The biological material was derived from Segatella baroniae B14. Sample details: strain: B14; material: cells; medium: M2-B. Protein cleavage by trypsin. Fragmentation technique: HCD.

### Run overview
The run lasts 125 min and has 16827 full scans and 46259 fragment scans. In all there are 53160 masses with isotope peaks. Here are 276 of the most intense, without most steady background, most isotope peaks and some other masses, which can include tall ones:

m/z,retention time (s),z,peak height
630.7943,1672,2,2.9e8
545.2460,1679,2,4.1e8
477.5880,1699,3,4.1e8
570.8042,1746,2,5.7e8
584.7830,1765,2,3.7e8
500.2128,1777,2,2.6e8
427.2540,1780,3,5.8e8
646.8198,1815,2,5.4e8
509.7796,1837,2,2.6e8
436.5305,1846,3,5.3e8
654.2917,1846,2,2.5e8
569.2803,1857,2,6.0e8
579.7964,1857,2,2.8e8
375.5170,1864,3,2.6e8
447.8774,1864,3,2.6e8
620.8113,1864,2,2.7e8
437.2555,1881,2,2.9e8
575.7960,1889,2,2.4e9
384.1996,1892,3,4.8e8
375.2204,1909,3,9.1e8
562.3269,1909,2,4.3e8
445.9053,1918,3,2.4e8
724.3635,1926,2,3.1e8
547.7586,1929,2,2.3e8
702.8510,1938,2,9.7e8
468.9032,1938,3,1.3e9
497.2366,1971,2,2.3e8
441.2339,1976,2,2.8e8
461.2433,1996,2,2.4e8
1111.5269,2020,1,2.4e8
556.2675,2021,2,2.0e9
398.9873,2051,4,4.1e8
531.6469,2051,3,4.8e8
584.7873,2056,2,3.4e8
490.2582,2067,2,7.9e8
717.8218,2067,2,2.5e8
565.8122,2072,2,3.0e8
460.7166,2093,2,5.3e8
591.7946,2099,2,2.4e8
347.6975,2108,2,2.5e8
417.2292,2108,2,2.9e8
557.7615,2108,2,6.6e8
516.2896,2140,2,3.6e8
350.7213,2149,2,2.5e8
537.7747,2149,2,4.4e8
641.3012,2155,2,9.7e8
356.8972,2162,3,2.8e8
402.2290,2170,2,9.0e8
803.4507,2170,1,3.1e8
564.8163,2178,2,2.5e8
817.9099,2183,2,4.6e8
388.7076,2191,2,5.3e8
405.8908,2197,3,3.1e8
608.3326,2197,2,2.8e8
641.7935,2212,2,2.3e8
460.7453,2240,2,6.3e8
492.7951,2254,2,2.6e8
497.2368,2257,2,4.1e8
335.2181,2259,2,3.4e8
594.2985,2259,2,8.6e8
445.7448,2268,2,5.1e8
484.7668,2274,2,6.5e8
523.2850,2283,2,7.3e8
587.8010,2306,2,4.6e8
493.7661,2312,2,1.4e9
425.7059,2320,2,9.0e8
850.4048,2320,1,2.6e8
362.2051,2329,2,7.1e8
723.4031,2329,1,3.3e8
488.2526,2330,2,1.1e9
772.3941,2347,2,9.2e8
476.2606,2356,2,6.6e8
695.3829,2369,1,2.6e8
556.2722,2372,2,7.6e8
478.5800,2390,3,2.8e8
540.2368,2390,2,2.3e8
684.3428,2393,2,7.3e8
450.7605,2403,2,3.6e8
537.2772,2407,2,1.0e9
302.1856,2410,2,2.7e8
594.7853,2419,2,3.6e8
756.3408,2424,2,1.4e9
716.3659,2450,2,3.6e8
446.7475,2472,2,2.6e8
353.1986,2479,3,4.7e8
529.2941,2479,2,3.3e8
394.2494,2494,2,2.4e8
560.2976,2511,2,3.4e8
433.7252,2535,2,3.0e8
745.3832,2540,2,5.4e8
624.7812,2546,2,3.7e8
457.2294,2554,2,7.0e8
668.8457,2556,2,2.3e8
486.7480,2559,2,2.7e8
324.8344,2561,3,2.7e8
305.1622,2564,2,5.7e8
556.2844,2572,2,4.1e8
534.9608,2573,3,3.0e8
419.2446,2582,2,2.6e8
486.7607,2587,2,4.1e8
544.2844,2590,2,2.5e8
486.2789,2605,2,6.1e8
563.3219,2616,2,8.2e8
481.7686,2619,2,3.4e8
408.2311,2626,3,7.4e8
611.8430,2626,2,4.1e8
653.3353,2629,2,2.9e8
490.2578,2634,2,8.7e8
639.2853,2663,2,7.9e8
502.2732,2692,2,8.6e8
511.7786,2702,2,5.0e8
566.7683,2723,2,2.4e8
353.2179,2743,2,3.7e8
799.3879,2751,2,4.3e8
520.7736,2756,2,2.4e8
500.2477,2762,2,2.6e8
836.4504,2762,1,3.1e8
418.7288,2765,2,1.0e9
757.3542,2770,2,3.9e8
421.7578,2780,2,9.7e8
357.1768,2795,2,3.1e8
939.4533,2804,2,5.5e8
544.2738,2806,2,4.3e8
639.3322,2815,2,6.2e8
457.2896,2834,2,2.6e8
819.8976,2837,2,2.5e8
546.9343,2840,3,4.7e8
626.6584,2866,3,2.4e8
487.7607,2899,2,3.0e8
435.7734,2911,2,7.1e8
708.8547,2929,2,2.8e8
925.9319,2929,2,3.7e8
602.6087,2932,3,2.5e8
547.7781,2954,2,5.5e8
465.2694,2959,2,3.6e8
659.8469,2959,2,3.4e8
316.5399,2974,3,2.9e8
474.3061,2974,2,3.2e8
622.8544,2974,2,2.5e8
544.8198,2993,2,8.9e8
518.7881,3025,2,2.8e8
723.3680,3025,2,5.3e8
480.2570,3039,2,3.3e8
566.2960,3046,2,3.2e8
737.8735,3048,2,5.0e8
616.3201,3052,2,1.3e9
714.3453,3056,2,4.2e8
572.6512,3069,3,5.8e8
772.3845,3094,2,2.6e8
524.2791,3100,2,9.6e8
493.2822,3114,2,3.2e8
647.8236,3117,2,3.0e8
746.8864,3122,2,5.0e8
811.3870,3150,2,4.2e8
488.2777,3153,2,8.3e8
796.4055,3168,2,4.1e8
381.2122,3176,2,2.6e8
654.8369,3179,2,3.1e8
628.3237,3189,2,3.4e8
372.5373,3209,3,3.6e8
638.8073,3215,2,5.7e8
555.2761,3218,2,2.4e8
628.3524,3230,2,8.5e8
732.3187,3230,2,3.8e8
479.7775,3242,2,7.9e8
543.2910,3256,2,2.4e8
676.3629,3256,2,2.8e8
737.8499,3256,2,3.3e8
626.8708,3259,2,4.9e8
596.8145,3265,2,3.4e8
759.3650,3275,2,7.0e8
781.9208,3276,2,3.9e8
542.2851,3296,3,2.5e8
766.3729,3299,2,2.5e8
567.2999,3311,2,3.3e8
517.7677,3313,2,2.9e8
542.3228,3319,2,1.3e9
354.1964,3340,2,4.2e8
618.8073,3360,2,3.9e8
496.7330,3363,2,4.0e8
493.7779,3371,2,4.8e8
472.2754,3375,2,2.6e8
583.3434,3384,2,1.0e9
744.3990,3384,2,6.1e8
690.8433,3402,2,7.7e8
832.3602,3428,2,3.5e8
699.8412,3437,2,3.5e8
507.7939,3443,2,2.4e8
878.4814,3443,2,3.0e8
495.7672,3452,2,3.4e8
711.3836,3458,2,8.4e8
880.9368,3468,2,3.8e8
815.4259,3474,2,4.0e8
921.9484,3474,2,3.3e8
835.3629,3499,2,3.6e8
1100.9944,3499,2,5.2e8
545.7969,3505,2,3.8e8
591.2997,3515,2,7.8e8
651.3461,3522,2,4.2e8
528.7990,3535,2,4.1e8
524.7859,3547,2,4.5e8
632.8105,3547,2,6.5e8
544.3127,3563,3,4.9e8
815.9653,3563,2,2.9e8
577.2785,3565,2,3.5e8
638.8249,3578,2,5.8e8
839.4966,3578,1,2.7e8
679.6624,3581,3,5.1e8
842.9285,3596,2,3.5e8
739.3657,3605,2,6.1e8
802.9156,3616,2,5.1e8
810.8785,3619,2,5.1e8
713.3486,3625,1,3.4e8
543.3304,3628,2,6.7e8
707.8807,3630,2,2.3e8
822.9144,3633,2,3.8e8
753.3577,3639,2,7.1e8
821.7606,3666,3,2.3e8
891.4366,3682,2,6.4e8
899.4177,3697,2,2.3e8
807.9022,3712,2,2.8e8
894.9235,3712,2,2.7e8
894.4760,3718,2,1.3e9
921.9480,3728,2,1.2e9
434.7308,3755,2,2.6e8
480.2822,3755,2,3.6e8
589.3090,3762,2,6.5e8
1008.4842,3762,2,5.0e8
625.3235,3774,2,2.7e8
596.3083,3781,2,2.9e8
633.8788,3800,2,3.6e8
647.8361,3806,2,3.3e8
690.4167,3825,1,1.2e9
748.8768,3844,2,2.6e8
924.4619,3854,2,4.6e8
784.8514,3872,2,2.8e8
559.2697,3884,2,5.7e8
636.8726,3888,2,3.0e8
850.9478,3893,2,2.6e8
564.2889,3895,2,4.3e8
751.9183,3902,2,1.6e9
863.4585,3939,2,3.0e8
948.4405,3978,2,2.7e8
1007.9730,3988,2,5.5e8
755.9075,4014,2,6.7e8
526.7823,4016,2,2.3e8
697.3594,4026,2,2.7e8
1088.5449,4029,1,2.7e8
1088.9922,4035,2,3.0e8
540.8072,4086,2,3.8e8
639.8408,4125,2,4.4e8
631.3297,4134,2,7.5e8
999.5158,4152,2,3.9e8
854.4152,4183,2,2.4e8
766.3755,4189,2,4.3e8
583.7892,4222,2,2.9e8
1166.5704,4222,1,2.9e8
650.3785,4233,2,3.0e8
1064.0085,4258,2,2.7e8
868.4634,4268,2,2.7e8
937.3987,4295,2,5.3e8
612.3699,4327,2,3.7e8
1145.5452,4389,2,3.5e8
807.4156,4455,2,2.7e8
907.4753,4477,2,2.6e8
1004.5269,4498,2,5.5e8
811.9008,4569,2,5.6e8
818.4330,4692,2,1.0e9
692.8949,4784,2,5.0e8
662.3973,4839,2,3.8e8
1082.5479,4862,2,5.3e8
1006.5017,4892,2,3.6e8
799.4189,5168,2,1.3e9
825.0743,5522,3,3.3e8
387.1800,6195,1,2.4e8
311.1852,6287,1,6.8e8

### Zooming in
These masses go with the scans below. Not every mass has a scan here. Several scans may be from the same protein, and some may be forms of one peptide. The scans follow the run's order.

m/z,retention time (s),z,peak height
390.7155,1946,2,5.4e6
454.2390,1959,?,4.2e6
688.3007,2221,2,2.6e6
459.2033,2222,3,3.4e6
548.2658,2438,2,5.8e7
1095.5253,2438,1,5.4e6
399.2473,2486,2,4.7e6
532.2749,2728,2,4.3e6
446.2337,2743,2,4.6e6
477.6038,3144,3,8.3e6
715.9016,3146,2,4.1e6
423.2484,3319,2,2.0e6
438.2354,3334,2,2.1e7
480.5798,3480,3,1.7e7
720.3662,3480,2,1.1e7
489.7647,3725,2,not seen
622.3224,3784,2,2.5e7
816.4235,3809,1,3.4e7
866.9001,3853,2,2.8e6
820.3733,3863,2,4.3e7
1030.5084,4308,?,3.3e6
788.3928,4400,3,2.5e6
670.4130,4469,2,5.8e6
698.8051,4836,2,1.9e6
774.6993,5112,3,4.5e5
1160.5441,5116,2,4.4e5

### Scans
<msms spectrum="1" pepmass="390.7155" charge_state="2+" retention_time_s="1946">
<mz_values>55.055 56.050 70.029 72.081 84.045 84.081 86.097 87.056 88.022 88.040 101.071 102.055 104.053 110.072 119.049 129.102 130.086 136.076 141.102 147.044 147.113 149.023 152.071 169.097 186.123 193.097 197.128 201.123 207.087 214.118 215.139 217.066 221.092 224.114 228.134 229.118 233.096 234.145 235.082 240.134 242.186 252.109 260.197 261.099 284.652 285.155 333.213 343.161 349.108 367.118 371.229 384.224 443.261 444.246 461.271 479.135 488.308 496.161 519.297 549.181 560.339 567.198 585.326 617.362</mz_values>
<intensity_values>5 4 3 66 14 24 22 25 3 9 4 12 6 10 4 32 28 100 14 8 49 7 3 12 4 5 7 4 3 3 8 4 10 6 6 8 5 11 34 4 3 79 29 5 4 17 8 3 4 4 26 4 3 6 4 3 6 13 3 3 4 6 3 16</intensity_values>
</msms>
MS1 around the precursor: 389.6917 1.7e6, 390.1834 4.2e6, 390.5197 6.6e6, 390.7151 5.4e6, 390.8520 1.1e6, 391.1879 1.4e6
Candidate sequences: {"YGVQVSK": "high"}
Protein: Flavodoxin (fprA, D8DST4, Segatella baroniae)
Interpreted peaks:
immonium Y	136.076
immonium V	72.081
y1	147.113
y1-H2O	129.102
y1-NH3	130.086
immonium K-NH3	84.081
int(GVQ)	285.155
y6	617.362
immonium Q-NH3	84.045
y2	234.145
b2	221.092
y3	333.213
y4-NH3	444.246
a2	193.097
y4	461.271
immonium Q	101.071
y5	560.339
int(GVQV)	384.224
y4-H2O	443.261

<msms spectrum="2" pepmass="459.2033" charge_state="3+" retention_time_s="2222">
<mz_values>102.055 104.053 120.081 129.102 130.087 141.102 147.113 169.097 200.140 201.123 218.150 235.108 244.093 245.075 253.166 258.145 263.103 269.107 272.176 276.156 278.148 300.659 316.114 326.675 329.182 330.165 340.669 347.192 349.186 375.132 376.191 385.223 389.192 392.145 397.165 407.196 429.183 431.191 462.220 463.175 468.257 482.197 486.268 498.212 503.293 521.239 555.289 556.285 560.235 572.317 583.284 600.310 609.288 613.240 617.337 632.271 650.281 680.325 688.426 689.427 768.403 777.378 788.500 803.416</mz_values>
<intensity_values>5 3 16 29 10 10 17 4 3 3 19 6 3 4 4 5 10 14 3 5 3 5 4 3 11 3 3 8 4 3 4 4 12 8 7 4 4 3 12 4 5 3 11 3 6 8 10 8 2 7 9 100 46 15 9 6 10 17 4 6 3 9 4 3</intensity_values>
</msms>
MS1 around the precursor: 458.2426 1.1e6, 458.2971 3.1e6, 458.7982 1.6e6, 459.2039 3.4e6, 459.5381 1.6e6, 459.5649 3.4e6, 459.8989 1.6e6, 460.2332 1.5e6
Candidate sequences: {"MHQTDIENMEK": "high"}
Protein: Flavodoxin (fprA, D8DST4, Segatella baroniae)
Interpreted peaks:
y1-H2O	129.102
y1	147.113
b5	613.240
b2	269.107
y1-NH3	130.087
y5	650.281
y4	521.239
b3	397.165
y5-H2O	632.271
immonium E	102.055
y2-H2O	258.145
y2	276.156
y3	407.196
immonium M	104.053
y7-NH3 2+	431.191
int(HQTD)	482.197
int(ENM)	375.132
b4	498.212
int(TDI)	330.165
Further peaks fit a co-eluting peptide: LRDTNPAFDEAK, charge 3, m/z 459.56; its peaks: y2 218.150, y3 347.192, y4 462.220, b4 486.268, b5 600.310, y5 609.288, y6 680.325, b7 768.403, y7 777.378

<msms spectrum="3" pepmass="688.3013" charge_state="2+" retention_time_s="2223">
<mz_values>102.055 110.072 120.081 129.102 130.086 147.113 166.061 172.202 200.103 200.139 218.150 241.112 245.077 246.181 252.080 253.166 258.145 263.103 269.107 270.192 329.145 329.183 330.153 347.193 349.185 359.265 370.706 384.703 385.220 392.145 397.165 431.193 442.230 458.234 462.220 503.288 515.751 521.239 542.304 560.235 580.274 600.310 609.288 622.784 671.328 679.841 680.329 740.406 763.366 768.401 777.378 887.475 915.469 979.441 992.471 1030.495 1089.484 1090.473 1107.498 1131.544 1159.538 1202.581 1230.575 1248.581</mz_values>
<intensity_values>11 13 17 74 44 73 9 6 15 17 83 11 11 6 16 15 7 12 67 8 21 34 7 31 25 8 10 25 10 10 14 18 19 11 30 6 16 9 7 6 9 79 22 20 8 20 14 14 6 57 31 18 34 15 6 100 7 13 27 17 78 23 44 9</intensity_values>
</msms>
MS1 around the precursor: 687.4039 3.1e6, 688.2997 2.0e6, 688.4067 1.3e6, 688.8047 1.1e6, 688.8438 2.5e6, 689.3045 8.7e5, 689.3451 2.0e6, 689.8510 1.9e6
The same neutral mass as scan 2, at another charge and at about the same time. Recurring here: scan 2's b2, b3, y1 and y4.
Candidate sequences: {"MHQTDIENMEK": "high"}
Protein: Flavodoxin (fprA, D8DST4, Segatella baroniae)
Interpreted peaks:
y1-H2O	129.102
y1	147.113
b2	269.107
y1-NH3	130.086
y9	1107.498
y10 2+	622.784
y8	979.441
b3	397.165
immonium H	110.072
y9-NH3	1090.473
a2	241.112
immonium E	102.055
y4	521.239
y9-H2O	1089.484
y2-H2O	258.145
y6	763.366
Further peaks fit a co-eluting peptide: LRDTNPAFDEAK, charge 2, m/z 688.84; its peaks: y2 218.150, b2 270.192, y3 347.193, b3 385.220, y4 462.220, b5 600.310, y5 609.288, y6 680.329, b7 768.401, y7 777.378, b8 915.469, y9 992.471, b9 1030.495, b10 1159.538, b11 1230.575

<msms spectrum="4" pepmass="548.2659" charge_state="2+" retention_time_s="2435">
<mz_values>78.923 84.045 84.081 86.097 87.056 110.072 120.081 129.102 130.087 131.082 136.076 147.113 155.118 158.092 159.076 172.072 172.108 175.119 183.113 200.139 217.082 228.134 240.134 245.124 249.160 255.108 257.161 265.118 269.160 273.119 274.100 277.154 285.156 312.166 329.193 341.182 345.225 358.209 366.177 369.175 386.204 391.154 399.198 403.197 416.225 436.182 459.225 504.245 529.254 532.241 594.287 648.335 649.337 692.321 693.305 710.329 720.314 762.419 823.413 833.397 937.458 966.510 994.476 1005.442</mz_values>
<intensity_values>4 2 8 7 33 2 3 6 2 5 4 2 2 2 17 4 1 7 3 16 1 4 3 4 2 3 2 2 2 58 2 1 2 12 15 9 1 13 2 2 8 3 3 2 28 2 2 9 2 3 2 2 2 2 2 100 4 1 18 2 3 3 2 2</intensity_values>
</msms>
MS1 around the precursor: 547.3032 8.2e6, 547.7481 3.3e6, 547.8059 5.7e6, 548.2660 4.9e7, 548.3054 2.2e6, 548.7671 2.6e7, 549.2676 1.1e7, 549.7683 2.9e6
Candidate sequences: {"TGNIYMSPGR": "high"}
Protein: Galactokinase (galK, D8DYQ9, Segatella baroniae)
Interpreted peaks:
y6	710.329
b3	273.119
immonium N	87.056
y4	416.225
y7	823.413
b2	159.076
int(NI-CO)	200.139
y3	329.193
a4	358.209
y3-NH3	312.166
b4	386.204
y1	175.119
immonium L/I	86.097
a2	131.082
a3	245.124
int(NI)	228.134
immonium Y	136.076
int(GN)	172.072
y8	937.458
y4-NH3	399.198
b3-H2O	255.108
b5-NH3	532.241
y9	994.476
y5-H2O	529.254
y6-NH3	693.305
b4-NH3	369.175
int(IY-CO)	249.160
y6-H2O	692.321
int(GNI)	285.156
y1-NH3	158.092
int(IY)	277.154

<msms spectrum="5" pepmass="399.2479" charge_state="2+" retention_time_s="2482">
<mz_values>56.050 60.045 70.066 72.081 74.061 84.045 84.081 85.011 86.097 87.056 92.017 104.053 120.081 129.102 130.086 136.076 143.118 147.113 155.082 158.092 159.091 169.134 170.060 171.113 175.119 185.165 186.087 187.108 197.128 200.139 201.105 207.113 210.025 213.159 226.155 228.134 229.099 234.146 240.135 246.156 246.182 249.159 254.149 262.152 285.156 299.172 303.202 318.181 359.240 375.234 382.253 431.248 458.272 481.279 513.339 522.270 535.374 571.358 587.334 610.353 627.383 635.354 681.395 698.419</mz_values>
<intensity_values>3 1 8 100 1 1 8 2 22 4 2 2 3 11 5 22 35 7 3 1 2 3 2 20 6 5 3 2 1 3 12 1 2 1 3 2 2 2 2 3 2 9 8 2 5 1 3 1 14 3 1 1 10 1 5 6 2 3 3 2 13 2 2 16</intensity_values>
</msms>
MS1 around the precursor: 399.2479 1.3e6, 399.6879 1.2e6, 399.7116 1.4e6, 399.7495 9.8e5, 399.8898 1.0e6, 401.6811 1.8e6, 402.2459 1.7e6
Candidate sequences: {"VANLPGVK": "high"}
Protein: Flavodoxin (fprA, D8DST4, Segatella baroniae)
Interpreted peaks:
immonium V	72.081
a2	143.118
immonium L/I	86.097
b2	171.113
y7	698.419
y6	627.383
y1-H2O	129.102
int(PGV)	254.149
immonium P	70.066
immonium K-NH3	84.081
y1	147.113
y5	513.339
b3	285.156
y1-NH3	130.086
immonium N	87.056
int(AN)	186.087
int(PG)	155.082
int(NL-CO)	200.139
y3	303.202
y7-NH3	681.395
y6-NH3	610.353
int(NL)	228.134
y2	246.182
int(ANL)	299.172
int(AN-CO)	158.092

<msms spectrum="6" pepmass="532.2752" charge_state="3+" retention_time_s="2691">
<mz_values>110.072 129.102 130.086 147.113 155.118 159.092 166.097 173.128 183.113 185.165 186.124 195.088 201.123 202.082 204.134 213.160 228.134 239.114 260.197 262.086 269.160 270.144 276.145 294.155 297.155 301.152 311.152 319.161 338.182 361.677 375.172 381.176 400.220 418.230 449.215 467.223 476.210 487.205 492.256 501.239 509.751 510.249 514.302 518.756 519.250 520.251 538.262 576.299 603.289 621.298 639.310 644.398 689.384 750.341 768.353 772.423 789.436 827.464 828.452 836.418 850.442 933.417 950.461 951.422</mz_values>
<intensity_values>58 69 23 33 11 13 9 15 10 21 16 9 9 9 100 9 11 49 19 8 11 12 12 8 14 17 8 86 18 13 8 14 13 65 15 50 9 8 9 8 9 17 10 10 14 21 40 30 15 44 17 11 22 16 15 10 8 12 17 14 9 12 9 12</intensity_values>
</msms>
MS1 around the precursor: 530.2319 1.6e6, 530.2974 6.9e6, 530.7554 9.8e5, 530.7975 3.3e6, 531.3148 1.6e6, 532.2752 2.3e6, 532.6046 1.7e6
Candidate sequences: not identified
Several fragments fit a peptide of similar m/z: INM(ox)ISNDLK, charge 2, m/z 532.27; its peaks: y1 147.113, b2 228.134, y2 260.197, b3 375.172, y5 576.299, y6 689.384, y7 836.418, y8 950.461

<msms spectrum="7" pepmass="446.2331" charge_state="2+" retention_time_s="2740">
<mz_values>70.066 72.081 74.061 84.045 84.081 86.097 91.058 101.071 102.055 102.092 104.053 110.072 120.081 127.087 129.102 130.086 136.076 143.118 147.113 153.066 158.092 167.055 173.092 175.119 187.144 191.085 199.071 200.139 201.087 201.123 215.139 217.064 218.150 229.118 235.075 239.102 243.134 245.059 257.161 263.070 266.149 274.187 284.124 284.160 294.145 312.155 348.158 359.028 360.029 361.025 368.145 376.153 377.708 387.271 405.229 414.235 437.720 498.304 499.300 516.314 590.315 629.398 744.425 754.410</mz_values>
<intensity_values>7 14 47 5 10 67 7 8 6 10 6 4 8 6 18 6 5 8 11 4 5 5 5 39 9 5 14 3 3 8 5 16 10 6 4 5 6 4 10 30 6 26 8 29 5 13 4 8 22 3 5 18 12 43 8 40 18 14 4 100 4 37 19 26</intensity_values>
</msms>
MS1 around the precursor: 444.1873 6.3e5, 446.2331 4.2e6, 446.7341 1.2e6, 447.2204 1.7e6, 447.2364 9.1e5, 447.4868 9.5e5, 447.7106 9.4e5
Candidate sequences: {"M(ox)DIEIVR": "high"}
Protein: Galactokinase (galK, D8DYQ9, Segatella baroniae)
Interpreted peaks:
y4	516.314
immonium L/I	86.097
y3	387.271
prec-CH4SO 2+	414.235
y1	175.119
y5	629.398
b2	263.070
y2	274.187
y6	744.425
b3	376.153
prec-NH3 2+	437.720
y4-H2O	498.304
immonium V	72.081
b2-CH4SO	199.071
b3-CH4SO	312.155
y2-NH3	257.161
int(DI-CO)	201.123
immonium E	102.055
int(IE)	243.134
immonium M	104.053
int(DI)	229.118
immonium E-H2O	84.045
y1-NH3	158.092
int(IE-CO)	215.139
a3	348.158
b2-H2O	245.059
a2	235.075

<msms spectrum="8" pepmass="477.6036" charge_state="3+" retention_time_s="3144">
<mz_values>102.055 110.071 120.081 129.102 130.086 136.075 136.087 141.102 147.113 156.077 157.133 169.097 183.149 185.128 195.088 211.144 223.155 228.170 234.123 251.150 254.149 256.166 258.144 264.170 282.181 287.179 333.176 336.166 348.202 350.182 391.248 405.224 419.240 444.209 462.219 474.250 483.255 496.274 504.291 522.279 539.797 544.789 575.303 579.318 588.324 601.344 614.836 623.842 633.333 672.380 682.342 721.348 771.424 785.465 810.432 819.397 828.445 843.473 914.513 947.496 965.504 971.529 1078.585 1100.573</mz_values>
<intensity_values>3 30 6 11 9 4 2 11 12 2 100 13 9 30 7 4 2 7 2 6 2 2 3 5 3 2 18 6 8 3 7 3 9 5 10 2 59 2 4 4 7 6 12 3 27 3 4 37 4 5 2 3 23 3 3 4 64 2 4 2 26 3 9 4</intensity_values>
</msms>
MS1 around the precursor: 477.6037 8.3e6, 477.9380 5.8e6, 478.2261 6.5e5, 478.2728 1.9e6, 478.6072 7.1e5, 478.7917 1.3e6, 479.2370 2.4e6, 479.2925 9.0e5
Candidate sequences: {"AIAPLHGPVLEGEK": "high"}
Protein: Flavodoxin (fprA, D8DST4, Segatella baroniae)
Interpreted peaks:
a2	157.133
y8	828.445
y9 2+	483.255
y12 2+	623.842
b2	185.128
immonium H	110.071
y11 2+	588.324
y9	965.504
y7	771.424
y3	333.176
int(AP)	169.097
y1	147.113
y5	575.303
y1-H2O	129.102
int(AP-CO)	141.102
y4	462.219
int(APLH)	419.240
int(PL-CO)	183.149
y10	1078.585
y1-NH3	130.086
int(PLH)	348.202
a3	228.170
y10 2+	539.797
int(HG)	195.088
int(LH)	251.150
y4-H2O	444.209
y12-H2O 2+	614.836
int(PL)	211.144
y11-H2O 2+	579.318
y2-H2O	258.144
int(PLHGPV)	601.344
y8-H2O	810.432
immonium E	102.055
int(IAP)	282.181
int(PLHG)	405.224
int(GPV)	254.149
b3	256.166
int(PVLEG)	496.274
y9-H2O 2+	474.250
y9-H2O	947.496
int(LH-CO)	223.155

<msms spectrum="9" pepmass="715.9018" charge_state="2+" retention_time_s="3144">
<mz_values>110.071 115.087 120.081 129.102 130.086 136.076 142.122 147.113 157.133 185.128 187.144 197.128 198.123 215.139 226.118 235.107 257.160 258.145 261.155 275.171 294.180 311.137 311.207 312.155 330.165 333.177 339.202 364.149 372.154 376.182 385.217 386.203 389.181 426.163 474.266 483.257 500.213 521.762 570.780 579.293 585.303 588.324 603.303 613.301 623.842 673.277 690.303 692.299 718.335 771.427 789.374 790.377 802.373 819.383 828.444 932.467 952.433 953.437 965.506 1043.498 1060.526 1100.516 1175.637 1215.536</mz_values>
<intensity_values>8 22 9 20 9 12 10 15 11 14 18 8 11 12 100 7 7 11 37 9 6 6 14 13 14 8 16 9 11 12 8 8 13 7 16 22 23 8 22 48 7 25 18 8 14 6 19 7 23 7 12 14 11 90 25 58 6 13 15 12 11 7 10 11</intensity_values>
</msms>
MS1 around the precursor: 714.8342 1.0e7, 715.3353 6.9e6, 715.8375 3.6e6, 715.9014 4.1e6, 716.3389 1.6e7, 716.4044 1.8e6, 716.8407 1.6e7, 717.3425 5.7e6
The same neutral mass as scan 8, at another charge and at about the same time. Recurring here: scan 8's y1, y3, y7, y8, y9, y9 2+, y11 2+ and y12 2+.
Candidate sequences: {"AIAPLHGPVLEGEK": "high"}
Protein: Flavodoxin (fprA, D8DST4, Segatella baroniae)
Interpreted peaks:
y8	828.444
y11 2+	588.324
y9 2+	483.257
y1-H2O	129.102
y1	147.113
y9	965.506
y12 2+	623.842
b2	185.128
y2-H2O	258.145
a2	157.133
y11	1175.637
y1-NH3	130.086
y3	333.177
immonium H	110.071
y7	771.427

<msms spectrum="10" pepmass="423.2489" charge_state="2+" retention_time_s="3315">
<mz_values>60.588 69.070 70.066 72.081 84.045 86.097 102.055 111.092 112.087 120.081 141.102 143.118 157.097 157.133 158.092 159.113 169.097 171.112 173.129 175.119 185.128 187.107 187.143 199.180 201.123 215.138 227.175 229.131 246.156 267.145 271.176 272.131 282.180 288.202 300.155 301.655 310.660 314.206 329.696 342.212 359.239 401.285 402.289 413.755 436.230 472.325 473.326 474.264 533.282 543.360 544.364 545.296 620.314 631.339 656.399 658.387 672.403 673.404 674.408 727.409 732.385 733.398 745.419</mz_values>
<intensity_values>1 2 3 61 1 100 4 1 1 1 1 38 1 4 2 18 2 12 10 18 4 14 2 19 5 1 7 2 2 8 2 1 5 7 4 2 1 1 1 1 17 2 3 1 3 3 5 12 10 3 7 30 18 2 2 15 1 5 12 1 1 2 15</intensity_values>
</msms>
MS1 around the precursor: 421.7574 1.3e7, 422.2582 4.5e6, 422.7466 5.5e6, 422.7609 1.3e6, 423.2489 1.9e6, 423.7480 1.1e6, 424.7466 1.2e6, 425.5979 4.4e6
Candidate sequences: {"VSIADLAR via the M+1 peak": "high"}
Protein: Flavodoxin (fprA, D8DST4, Segatella baroniae)
Interpreted peaks:
immonium L/I	86.097
immonium V	72.081
y1	175.119
a2	159.113
y3	359.239
y6	658.387
y7	745.419
b2	187.107
y4	474.264
int(SI-CO)	173.129
b3-H2O	282.180
int(SI)	201.123
int(IAD)	300.155
int(IA)	185.128
int(IA-CO)	157.133
y2	246.156
y1-NH3	158.092
y2-NH3	229.131
b2-H2O	169.097
y7-H2O	727.409
immonium R-NH3	112.087
y3-NH3	342.212
y6 2+	329.696

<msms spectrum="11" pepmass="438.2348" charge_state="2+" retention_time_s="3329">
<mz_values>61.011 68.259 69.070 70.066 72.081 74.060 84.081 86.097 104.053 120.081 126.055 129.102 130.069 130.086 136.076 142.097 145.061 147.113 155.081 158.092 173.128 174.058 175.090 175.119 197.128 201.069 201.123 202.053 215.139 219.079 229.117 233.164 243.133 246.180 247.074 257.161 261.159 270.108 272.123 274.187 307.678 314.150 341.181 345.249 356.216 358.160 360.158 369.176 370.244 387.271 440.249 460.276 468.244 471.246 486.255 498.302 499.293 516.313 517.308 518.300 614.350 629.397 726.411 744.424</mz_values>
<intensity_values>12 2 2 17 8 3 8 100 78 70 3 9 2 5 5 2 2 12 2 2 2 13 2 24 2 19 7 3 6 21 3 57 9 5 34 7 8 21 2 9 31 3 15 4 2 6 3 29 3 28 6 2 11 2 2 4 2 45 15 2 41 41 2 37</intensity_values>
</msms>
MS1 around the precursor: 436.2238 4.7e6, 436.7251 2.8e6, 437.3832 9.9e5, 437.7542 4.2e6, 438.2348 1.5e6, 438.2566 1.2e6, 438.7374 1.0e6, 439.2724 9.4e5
Against scan 7, this peptide measures about 16.00 Da lighter. Recurring here: that scan's y1, y2, y3, y4, y5 and y6. Moved by the same mass: scan 7's b2 to 247.074, b3 to 360.158.
Candidate sequences: {"MDIEIVR": "high"}
Protein: Galactokinase (galK, D8DYQ9, Segatella baroniae)
Interpreted peaks:
immonium L/I	86.097
immonium M	104.053
y4	516.313
y5	629.397
y6	744.424
b2	247.074
y3	387.271
y1	175.119
a2	219.079
int(IE)	243.133
y2	274.187
immonium V	72.081
y2-NH3	257.161
int(DI-CO)	201.123
int(IE-CO)	215.139
int(DIE)	358.160
y4-H2O	498.302
int(DI)	229.117
b3	360.158
y3-NH3	370.244
y1-NH3	158.092
int(DIEI)	471.246
int(IEI)	356.216
y6-H2O	726.411

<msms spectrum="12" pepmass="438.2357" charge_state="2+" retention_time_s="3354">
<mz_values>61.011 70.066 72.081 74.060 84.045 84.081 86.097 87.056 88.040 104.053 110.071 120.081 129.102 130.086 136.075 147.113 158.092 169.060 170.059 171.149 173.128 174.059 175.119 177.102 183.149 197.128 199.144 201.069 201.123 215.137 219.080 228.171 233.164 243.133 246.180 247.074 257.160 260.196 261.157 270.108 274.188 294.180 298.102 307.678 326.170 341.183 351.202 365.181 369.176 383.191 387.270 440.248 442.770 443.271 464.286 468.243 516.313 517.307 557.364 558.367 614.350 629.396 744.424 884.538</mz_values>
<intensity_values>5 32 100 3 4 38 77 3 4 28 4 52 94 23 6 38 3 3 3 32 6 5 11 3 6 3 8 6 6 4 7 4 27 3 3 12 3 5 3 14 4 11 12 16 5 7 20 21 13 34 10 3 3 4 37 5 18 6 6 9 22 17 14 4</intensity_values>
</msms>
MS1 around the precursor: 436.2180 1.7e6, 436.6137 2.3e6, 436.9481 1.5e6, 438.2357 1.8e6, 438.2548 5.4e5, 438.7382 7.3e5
Same precursor as scan 11 and at about the same time. The peaks in common include that scan's b2, y1, y2, y3, y4, y5 and y6.
Candidate sequences: {"MDIEIVR": "high"}
Protein: Galactokinase (galK, D8DYQ9, Segatella baroniae)
Interpreted peaks:
immonium V	72.081
immonium L/I	86.097
immonium M	104.053
y4	516.313
y5	629.396
y6	744.424
b2	247.074
y1	175.119
y3	387.270
a2	219.080
y2	274.188
immonium D	88.040
immonium E-H2O	84.045
y1-NH3	158.092
y2-NH3	257.160

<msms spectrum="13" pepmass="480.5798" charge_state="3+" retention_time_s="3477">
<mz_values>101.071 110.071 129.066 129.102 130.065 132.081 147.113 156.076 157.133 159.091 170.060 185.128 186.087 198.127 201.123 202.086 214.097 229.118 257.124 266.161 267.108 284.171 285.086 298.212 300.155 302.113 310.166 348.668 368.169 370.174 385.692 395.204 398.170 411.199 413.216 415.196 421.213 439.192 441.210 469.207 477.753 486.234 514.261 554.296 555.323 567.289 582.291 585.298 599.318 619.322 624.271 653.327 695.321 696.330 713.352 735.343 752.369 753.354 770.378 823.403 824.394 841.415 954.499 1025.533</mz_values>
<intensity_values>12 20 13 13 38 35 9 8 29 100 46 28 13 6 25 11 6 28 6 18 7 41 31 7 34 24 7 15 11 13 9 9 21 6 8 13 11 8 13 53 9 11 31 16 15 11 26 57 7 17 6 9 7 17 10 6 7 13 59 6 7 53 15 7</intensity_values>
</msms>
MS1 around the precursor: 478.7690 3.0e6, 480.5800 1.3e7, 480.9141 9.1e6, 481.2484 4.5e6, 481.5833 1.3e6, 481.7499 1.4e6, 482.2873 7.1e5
Candidate sequences: {"WDLALAGQATEHK": "high"}
Protein: Galactokinase (galK, D8DYQ9, Segatella baroniae)
Interpreted peaks:
immonium W	159.091
y7	770.378
y5	585.298
y8	841.415
y2	284.171
int(DLA)	300.155
y4	514.261
int(LA-CO)	157.133
int(DL)	229.118
int(LA)	185.128
int(DL-CO)	201.123
b2	302.113
immonium H	110.071
y2-H2O	266.161
y6-NH3	696.330
y9	954.499
y6-NH3 2+	348.668
y1-H2O	129.102
int(GQ)	186.087
int(AG)	129.066
y7-NH3	753.354
b3	415.196
immonium Q	101.071
y5-H2O	567.289
y8 2+	421.213
b4	486.234
y6	713.352
y1	147.113
y9 2+	477.753
y7 2+	385.692
y3-H2O	395.204
int(ATEH)	439.192
y3	413.216
int(EH)	267.108
y10	1025.533
y8-NH3	824.394
int(LAL)	298.212
y7-H2O	752.369
b5	599.318
y8-H2O	823.403
int(AGQ)	257.124

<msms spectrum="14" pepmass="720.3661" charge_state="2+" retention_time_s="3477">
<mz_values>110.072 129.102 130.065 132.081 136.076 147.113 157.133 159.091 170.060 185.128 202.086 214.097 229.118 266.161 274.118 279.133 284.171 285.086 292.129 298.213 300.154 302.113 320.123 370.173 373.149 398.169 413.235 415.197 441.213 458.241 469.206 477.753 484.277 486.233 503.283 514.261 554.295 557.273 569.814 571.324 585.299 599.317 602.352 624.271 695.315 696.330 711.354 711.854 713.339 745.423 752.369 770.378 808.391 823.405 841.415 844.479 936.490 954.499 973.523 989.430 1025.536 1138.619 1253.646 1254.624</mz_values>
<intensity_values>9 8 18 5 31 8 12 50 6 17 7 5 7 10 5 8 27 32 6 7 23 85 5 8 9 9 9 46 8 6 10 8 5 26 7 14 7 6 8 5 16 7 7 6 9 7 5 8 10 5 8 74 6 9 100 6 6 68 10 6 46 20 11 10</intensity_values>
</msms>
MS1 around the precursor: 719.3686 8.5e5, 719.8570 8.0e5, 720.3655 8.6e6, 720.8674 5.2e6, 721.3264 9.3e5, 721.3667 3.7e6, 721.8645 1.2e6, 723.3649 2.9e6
Same neutral mass as scan 13, in a different charge state and at about the same time. Recurring here: that scan's y2, y4, y5, y7, y8, y9, y9 2+ and y10.
Candidate sequences: {"WDLALAGQATEHK": "high"}
Protein: Galactokinase (galK, D8DYQ9, Segatella baroniae)
Interpreted peaks:
y8	841.415
b2	302.113
y7	770.378
y9	954.499
immonium W	159.091
y10	1025.536
b3	415.197
y2	284.171
b4	486.233
int(DLA)	300.154
y11	1138.619
int(LA)	185.128
y5	585.299
y4	514.261
int(LA-CO)	157.133
y12	1253.646
y2-H2O	266.161
int(DLAL)	413.235
y8-H2O	823.405
immonium H	110.072
prec-NH3 2+	711.854
y1	147.113
y11 2+	569.814
y1-H2O	129.102
y9 2+	477.753
y7-H2O	752.369
b5	599.317
int(DL)	229.118
y6-NH3	696.330
int(LAL)	298.213
y9-H2O	936.490
a4	458.241
prec-H2O 2+	711.354
a2	274.118
a5	571.324

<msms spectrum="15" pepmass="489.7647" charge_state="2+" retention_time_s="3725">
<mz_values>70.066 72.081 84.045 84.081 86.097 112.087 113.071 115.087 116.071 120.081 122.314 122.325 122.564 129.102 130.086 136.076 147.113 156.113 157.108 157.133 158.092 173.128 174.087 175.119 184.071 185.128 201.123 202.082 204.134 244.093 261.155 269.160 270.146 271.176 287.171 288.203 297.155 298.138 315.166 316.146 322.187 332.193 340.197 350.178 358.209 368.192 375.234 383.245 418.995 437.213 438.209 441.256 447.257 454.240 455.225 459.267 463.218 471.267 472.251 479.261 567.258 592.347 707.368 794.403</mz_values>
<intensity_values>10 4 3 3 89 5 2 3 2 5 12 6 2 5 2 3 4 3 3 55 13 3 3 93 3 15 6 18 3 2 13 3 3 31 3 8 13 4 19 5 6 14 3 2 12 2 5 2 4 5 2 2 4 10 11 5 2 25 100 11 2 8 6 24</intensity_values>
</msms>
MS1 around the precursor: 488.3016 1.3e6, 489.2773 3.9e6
Candidate sequences: {"ALSDLFAGGK": "high"}
Protein: Galactokinase (galK, D8DYQ9, Segatella baroniae)
Interpreted peaks:
immonium L/I	86.097
a2	157.133
y8	794.403
y4-NH3	315.166
b2	185.128
y4	332.193
y3	261.155
y5	479.261
y6	592.347
y7	707.368
y1-H2O	129.102
immonium F	120.081
y1	147.113
immonium K-NH3	84.081
y2	204.134
int(SDLF)	463.218
y1-NH3	130.086

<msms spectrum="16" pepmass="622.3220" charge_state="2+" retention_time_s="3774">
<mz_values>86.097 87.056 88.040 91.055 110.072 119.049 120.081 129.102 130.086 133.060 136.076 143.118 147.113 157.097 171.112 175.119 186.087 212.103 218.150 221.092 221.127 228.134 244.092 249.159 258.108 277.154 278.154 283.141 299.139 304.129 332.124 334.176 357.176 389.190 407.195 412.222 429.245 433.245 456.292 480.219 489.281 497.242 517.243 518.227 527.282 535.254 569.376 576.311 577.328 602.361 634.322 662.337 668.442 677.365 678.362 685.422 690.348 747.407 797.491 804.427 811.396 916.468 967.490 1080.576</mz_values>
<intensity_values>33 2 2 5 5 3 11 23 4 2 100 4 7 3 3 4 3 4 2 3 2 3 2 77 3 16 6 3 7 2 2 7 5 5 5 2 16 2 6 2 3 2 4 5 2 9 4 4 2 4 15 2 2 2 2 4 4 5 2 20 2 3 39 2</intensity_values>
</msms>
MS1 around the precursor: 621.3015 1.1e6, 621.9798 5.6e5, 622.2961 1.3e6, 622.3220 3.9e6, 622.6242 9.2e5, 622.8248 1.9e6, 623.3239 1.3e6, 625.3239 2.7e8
Candidate sequences: {"YIYGIVQEMK": "high"}
Protein: Galactokinase (galK, D8DYQ9, Segatella baroniae)
Interpreted peaks:
immonium Y	136.076
a2	249.159
y8	967.490
immonium L/I	86.097
y1-H2O	129.102
y7	804.427
b2	277.154
y5	634.322
y4	535.254
int(IYG)	334.176
y1	147.113
y2	278.154
y4-NH3	518.227
y3	407.195
int(VQE)	357.176
y6	747.407
y4-H2O	517.243
y1-NH3	130.086
int(GI-CO)	143.118
int(VQ)	228.134
int(YG)	221.092
int(QE)	258.108
int(GI)	171.112
int(YGIV)	433.245
a3	412.222
b4	497.242
y9	1080.576

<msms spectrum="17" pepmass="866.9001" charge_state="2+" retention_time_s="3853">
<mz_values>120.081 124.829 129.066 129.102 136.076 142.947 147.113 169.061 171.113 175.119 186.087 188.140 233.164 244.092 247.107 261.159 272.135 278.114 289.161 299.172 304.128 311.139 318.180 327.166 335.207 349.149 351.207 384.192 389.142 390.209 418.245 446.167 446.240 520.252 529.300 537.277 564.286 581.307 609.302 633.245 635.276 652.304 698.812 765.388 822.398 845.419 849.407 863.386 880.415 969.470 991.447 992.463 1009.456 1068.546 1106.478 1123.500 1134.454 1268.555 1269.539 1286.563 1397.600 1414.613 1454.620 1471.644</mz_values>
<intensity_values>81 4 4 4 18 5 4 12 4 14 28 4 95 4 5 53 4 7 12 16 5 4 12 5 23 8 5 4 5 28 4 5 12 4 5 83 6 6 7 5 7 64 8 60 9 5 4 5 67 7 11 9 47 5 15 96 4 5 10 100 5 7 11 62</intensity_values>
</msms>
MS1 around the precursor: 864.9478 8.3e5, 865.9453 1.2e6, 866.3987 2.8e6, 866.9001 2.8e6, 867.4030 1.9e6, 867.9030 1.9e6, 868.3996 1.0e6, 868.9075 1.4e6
Candidate sequences: {"FLGQYNEDIDFTNR via the M+1 peak": "high"}
Protein: Flavodoxin (fprA, D8DST4, Segatella baroniae)
Interpreted peaks:
y10	1286.563
y9	1123.500
a2	233.164
y4	537.277
immonium F	120.081
y7	880.415
y5	652.304
y12	1471.644
y6	765.388
b2	261.159
y8	1009.456
int(GQ)	186.087
y3	390.209
immonium Y	136.076
int(LGQ)	299.172
y9-NH3	1106.478
y1	175.119
b4	446.240
y2	289.161
b3	318.180
y12-NH3	1454.620
y8-H2O	991.447
y10-NH3	1269.539
y11-H2O 2+	698.812
int(GQY)	349.149
y11	1414.613
int(YN)	278.114
y5-NH3	635.276
b5	609.302
a5	581.307
y11-NH3	1397.600
y10-H2O	1268.555
y7-NH3	863.386
a4	418.245
int(NE)	244.092
y2-NH3	272.135
y4-NH3	520.252
int(LG)	171.113

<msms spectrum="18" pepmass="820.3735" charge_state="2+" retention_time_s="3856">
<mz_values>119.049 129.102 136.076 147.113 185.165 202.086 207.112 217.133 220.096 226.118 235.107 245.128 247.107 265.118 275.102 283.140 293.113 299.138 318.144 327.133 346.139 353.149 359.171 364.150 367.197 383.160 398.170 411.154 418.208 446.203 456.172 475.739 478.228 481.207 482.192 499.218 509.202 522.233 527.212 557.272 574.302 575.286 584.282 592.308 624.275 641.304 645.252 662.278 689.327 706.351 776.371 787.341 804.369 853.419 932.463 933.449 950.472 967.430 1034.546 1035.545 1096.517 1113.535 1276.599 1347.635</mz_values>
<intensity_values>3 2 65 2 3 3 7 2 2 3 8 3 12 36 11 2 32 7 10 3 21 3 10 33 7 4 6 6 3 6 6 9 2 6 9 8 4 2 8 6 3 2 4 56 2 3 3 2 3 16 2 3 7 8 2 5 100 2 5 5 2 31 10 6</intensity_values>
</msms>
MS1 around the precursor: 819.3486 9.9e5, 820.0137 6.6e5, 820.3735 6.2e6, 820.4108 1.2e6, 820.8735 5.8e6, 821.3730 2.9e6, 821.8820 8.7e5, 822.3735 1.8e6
Candidate sequences: {"EYAYYPFNPQGYK": "high"}
Protein: Galactokinase (galK, D8DYQ9, Segatella baroniae)
Interpreted peaks:
y8	950.472
immonium Y	136.076
y5	592.308
a2	265.118
b3	364.150
b2	293.113
y9	1113.535
b3-H2O	346.139
y6	706.351
b2-H2O	275.102
int(PFN)	359.171
y10	1276.599
y8 2+	475.739
int(YA)	235.107
y7	853.419
b4	527.212
a4	499.218
int(YA-CO)	207.112
int(YY-CO)	299.138
y3	367.197
int(YAY)	398.170
y11	1347.635
y9 2+	557.272
int(PQGY)	446.203
y8-NH3	933.449
b4-H2O	509.202
int(PFNPQ)	584.282
int(PFNPQG)	641.304
int(PQ)	226.118
y6-NH3	689.327
int(YY)	327.133
int(PF)	245.128
y9-NH3	1096.517
int(PF-CO)	217.133
y1	147.113
int(YPFN)	522.233
int(PQG)	283.140
y5-NH3	575.286
y1-H2O	129.102
y4-NH3	478.228

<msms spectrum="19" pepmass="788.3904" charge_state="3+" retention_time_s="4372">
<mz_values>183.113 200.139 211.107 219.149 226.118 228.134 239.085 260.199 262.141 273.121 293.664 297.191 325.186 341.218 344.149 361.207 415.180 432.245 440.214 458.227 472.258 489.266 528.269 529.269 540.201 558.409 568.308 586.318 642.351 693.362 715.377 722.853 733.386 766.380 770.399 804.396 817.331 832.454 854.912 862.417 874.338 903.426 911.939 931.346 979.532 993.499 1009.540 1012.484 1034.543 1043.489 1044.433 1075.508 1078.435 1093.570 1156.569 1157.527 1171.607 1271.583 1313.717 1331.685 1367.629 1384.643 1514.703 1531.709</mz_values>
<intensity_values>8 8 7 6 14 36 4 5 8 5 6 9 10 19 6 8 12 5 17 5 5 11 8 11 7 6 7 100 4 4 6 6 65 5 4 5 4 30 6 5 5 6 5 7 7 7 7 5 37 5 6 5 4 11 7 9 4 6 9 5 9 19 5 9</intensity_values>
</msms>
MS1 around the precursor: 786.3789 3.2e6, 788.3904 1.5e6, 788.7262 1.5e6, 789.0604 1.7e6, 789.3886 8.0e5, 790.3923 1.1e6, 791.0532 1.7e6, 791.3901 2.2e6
Candidate sequences: {"INLIGEHTDYNGGFVFPGAVDK": "high"}
Protein: Galactokinase (galK, D8DYQ9, Segatella baroniae)
Interpreted peaks:
y6	586.318
y7	733.386
b2	228.134
y8	832.454
b3	341.218
b13	1384.643
int(PGAVD)	440.214
int(PGA)	226.118
y5	489.266
y11	1093.570
int(PGAV)	325.186
b14	1531.709
b13-NH3	1367.629
y3	361.207
a2	200.139
y2	262.141
b9	993.499
y9	979.532
b2-NH3	211.107
y6-H2O	568.308
b10	1156.569
y7-H2O	715.377
y6 2+	293.664
y16 2+	862.417
b14-NH3	1514.703
y4	432.245

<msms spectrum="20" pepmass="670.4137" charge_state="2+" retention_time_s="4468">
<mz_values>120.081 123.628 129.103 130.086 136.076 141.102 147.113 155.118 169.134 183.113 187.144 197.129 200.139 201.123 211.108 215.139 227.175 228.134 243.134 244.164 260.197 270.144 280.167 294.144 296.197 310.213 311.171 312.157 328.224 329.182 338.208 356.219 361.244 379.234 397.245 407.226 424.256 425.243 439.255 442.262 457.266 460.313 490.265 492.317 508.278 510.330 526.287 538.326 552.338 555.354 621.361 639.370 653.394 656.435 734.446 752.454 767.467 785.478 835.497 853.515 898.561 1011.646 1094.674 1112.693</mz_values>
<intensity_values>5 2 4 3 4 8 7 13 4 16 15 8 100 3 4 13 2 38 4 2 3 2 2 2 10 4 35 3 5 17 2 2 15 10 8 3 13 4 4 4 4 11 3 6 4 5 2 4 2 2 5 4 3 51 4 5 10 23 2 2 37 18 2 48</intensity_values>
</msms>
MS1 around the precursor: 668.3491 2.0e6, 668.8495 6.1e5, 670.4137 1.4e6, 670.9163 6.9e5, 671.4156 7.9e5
Candidate sequences: {"NITLLEPVVTIK": "high"}
Protein: Flavodoxin (fprA, D8DST4, Segatella baroniae)
Interpreted peaks:
a2	200.139
y6	656.435
y10	1112.693
b2	228.134
y8	898.561
b3-H2O	311.171
y7	785.478
y9	1011.646
b3	329.182
int(VT-H2O)	183.113
y3	361.244
int(IT-CO)	187.144
int(IT)	215.139
b4-H2O	424.256
y4	460.313
int(PVV)	296.197
y7-H2O	767.467
int(PVVT)	397.245
int(PV)	197.129
y1	147.113
int(PVVTI)	510.330
int(ITL)	328.224
b5-NH3	538.326
int(PV-CO)	169.134
int(LE)	243.134
int(LEPV)	439.255
b4	442.262
int(TLLE)	457.266
y1-H2O	129.103
int(ITL-H2O)	310.213
b4-NH3	425.243
b2-NH3	211.108
int(VT)	201.123
y2	260.197
y1-NH3	130.086
b3-NH3	312.157
int(LLE-H2O)	338.208
b5	555.354
int(LLE)	356.219
y10-H2O	1094.674
int(LL)	227.175

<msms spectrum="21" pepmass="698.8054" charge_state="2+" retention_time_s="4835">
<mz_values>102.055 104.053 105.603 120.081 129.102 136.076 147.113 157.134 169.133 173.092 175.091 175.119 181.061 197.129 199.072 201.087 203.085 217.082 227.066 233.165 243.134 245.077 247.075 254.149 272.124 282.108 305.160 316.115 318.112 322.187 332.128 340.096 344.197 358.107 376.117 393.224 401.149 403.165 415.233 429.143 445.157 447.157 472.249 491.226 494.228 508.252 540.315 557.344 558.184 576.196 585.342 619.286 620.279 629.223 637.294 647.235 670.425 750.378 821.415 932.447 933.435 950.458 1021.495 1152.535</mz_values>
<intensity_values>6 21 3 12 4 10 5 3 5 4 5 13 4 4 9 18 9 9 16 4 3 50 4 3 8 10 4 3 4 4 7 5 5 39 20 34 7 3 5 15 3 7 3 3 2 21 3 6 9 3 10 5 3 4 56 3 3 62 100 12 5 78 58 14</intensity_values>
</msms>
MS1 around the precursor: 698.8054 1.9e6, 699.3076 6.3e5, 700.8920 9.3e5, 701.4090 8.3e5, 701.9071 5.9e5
Candidate sequences: {"EDMAEAIEDAFR": "high"}
Protein: Flavodoxin (fprA, D8DST4, Segatella baroniae)
Interpreted peaks:
y7	821.415
y8	950.458
y6	750.378
y9	1021.495
y5	637.294
b2	245.077
b3-H2O	358.107
y3	393.224
immonium M	104.053
y4	508.252
b3	376.117
int(AE)	201.087
b2-H2O	227.066
b4-H2O	429.143
y10	1152.535
y1	175.119
immonium F	120.081
y8-H2O	932.447
a2	217.082
b5-H2O	558.184
int(MA)	203.085
int(AEA)	272.124
int(MAE)	332.128
b4	447.157
a1	102.055
int(MA-CO)	175.091
y8-NH3	933.435
y5-H2O	619.286
y2-NH3	305.160
int(AE-CO)	173.092
y2	322.187
int(DM)	247.075
b6-H2O	629.223
int(DMA)	318.112
int(EDA)	316.115
int(MAEA)	403.165
b6	647.235
y4-NH3	491.226
int(IE)	243.134
b5	576.196

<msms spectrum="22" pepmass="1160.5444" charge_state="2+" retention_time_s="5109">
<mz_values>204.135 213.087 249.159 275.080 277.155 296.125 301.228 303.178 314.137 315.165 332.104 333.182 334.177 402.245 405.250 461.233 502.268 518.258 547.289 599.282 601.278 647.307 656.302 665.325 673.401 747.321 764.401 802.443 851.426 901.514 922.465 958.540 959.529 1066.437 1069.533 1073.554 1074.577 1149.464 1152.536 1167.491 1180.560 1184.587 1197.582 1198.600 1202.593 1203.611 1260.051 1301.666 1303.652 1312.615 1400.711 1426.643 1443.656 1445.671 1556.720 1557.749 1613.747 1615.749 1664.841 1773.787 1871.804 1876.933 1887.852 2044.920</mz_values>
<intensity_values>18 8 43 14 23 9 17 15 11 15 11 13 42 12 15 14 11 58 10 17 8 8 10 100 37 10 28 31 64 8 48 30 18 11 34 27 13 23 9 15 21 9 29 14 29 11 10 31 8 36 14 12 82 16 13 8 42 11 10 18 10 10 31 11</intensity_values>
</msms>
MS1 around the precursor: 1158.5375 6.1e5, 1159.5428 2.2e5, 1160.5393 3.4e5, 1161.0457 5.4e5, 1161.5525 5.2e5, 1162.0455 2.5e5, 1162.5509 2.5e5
Candidate sequences: {"YIGVNC(cam)GIMDQFASVFGQEGK": "high"}
Protein: Galactokinase (galK, D8DYQ9, Segatella baroniae)
Interpreted peaks:
y6	665.325
y13	1443.656
y8	851.426
y5	518.258
y9	922.465
a2	249.159
b3	334.177
y15	1613.747
y12	1312.615
y10	1069.533
y17	1887.852
y11	1197.582
y7	764.401
b2	277.155
y11-NH3	1180.560
y16	1773.787
y2	204.135
y3-H2O	315.165
y4	461.233
int(NC(cam))	275.080
y3	333.182
y14	1556.720
y13-NH3	1426.643
int(NC(cam)G)	332.104
b7-NH3	747.321
b5	547.289
y6-H2O	647.307

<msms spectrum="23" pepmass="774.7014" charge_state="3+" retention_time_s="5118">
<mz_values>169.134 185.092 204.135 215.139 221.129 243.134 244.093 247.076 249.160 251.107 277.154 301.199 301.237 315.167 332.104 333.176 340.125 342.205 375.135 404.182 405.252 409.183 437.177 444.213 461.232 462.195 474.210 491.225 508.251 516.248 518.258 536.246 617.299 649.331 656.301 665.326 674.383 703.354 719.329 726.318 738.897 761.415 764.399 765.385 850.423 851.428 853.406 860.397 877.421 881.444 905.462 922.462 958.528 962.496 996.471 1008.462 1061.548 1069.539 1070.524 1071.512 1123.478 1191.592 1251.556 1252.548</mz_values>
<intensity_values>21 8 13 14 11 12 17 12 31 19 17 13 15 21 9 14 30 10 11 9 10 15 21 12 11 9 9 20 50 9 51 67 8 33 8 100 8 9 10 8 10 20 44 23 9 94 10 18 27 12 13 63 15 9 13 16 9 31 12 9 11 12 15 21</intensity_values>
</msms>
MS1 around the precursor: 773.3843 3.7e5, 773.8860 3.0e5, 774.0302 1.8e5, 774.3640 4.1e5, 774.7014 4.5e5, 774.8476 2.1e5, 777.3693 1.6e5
Candidate sequences: {"YIGVNC(cam)GIMDQFASVFGQEGK via the M+2 peak": "high"}
Protein: Galactokinase (galK, D8DYQ9, Segatella baroniae)
Interpreted peaks:
y6	665.326
y8	851.428
y9	922.462
y5	518.258
y7	764.399
a2	249.160
y10	1069.539
b8	877.421
y3-H2O	315.167
b11 isotope	1252.548
b8-NH3	860.397
int(DQ)	244.093
b2	277.154
b9	1008.462
b11	1251.556
y3	333.176
y2	204.135
y4-NH3	444.213
int(MD)	247.076
int(MDQ)	375.135
b10	1123.478
y4	461.232
int(DQFA)	462.195
int(NC(cam)G)	332.104

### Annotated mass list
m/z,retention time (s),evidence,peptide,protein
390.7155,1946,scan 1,YGVQVSK,fprA
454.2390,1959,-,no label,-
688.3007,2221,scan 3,MHQTDIENMEK,fprA
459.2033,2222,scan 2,MHQTDIENMEK,fprA
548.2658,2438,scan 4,TGNIYMSPGR,galK
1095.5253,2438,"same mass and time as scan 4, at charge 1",TGNIYMSPGR,galK
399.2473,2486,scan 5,VANLPGVK,fprA
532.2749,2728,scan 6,no label,-
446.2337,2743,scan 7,M(ox)DIEIVR,galK
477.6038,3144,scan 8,AIAPLHGPVLEGEK,fprA
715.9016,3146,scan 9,AIAPLHGPVLEGEK,fprA
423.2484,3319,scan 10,VSIADLAR via the M+1 peak,fprA
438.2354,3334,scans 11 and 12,MDIEIVR,galK
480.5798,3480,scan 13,WDLALAGQATEHK,galK
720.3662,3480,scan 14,WDLALAGQATEHK,galK
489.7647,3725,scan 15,ALSDLFAGGK,galK
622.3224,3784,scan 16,YIYGIVQEMK,galK
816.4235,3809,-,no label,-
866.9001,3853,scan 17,FLGQYNEDIDFTNR via the M+1 peak,fprA
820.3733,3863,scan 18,EYAYYPFNPQGYK,galK
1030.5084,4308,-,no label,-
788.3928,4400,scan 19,INLIGEHTDYNGGFVFPGAVDK,galK
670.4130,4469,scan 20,NITLLEPVVTIK,fprA
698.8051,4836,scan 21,EDMAEAIEDAFR,fprA
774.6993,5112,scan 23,YIGVNC(cam)GIMDQFASVFGQEGK via the M+2 peak,galK
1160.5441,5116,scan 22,YIGVNC(cam)GIMDQFASVFGQEGK,galK

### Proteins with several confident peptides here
- Scans 1, 2, 3, 5, 8, 9, 10, 17, 20 and 21: 8 peptides of Flavodoxin (fprA, D8DST4, Segatella baroniae). These scans cover residues 108-121, 196-202, 207-228, 279-298, 359-370 and 373-383 of its 391 residues.
- Scans 4, 7, 11, 12, 13, 14, 15, 16, 18, 19, 22 and 23: 8 peptides of Galactokinase (galK, D8DYQ9, Segatella baroniae). These scans cover residues 1-7, 18-49, 91-100, 136-145, 149-182 and 192-204 of its 386 residues.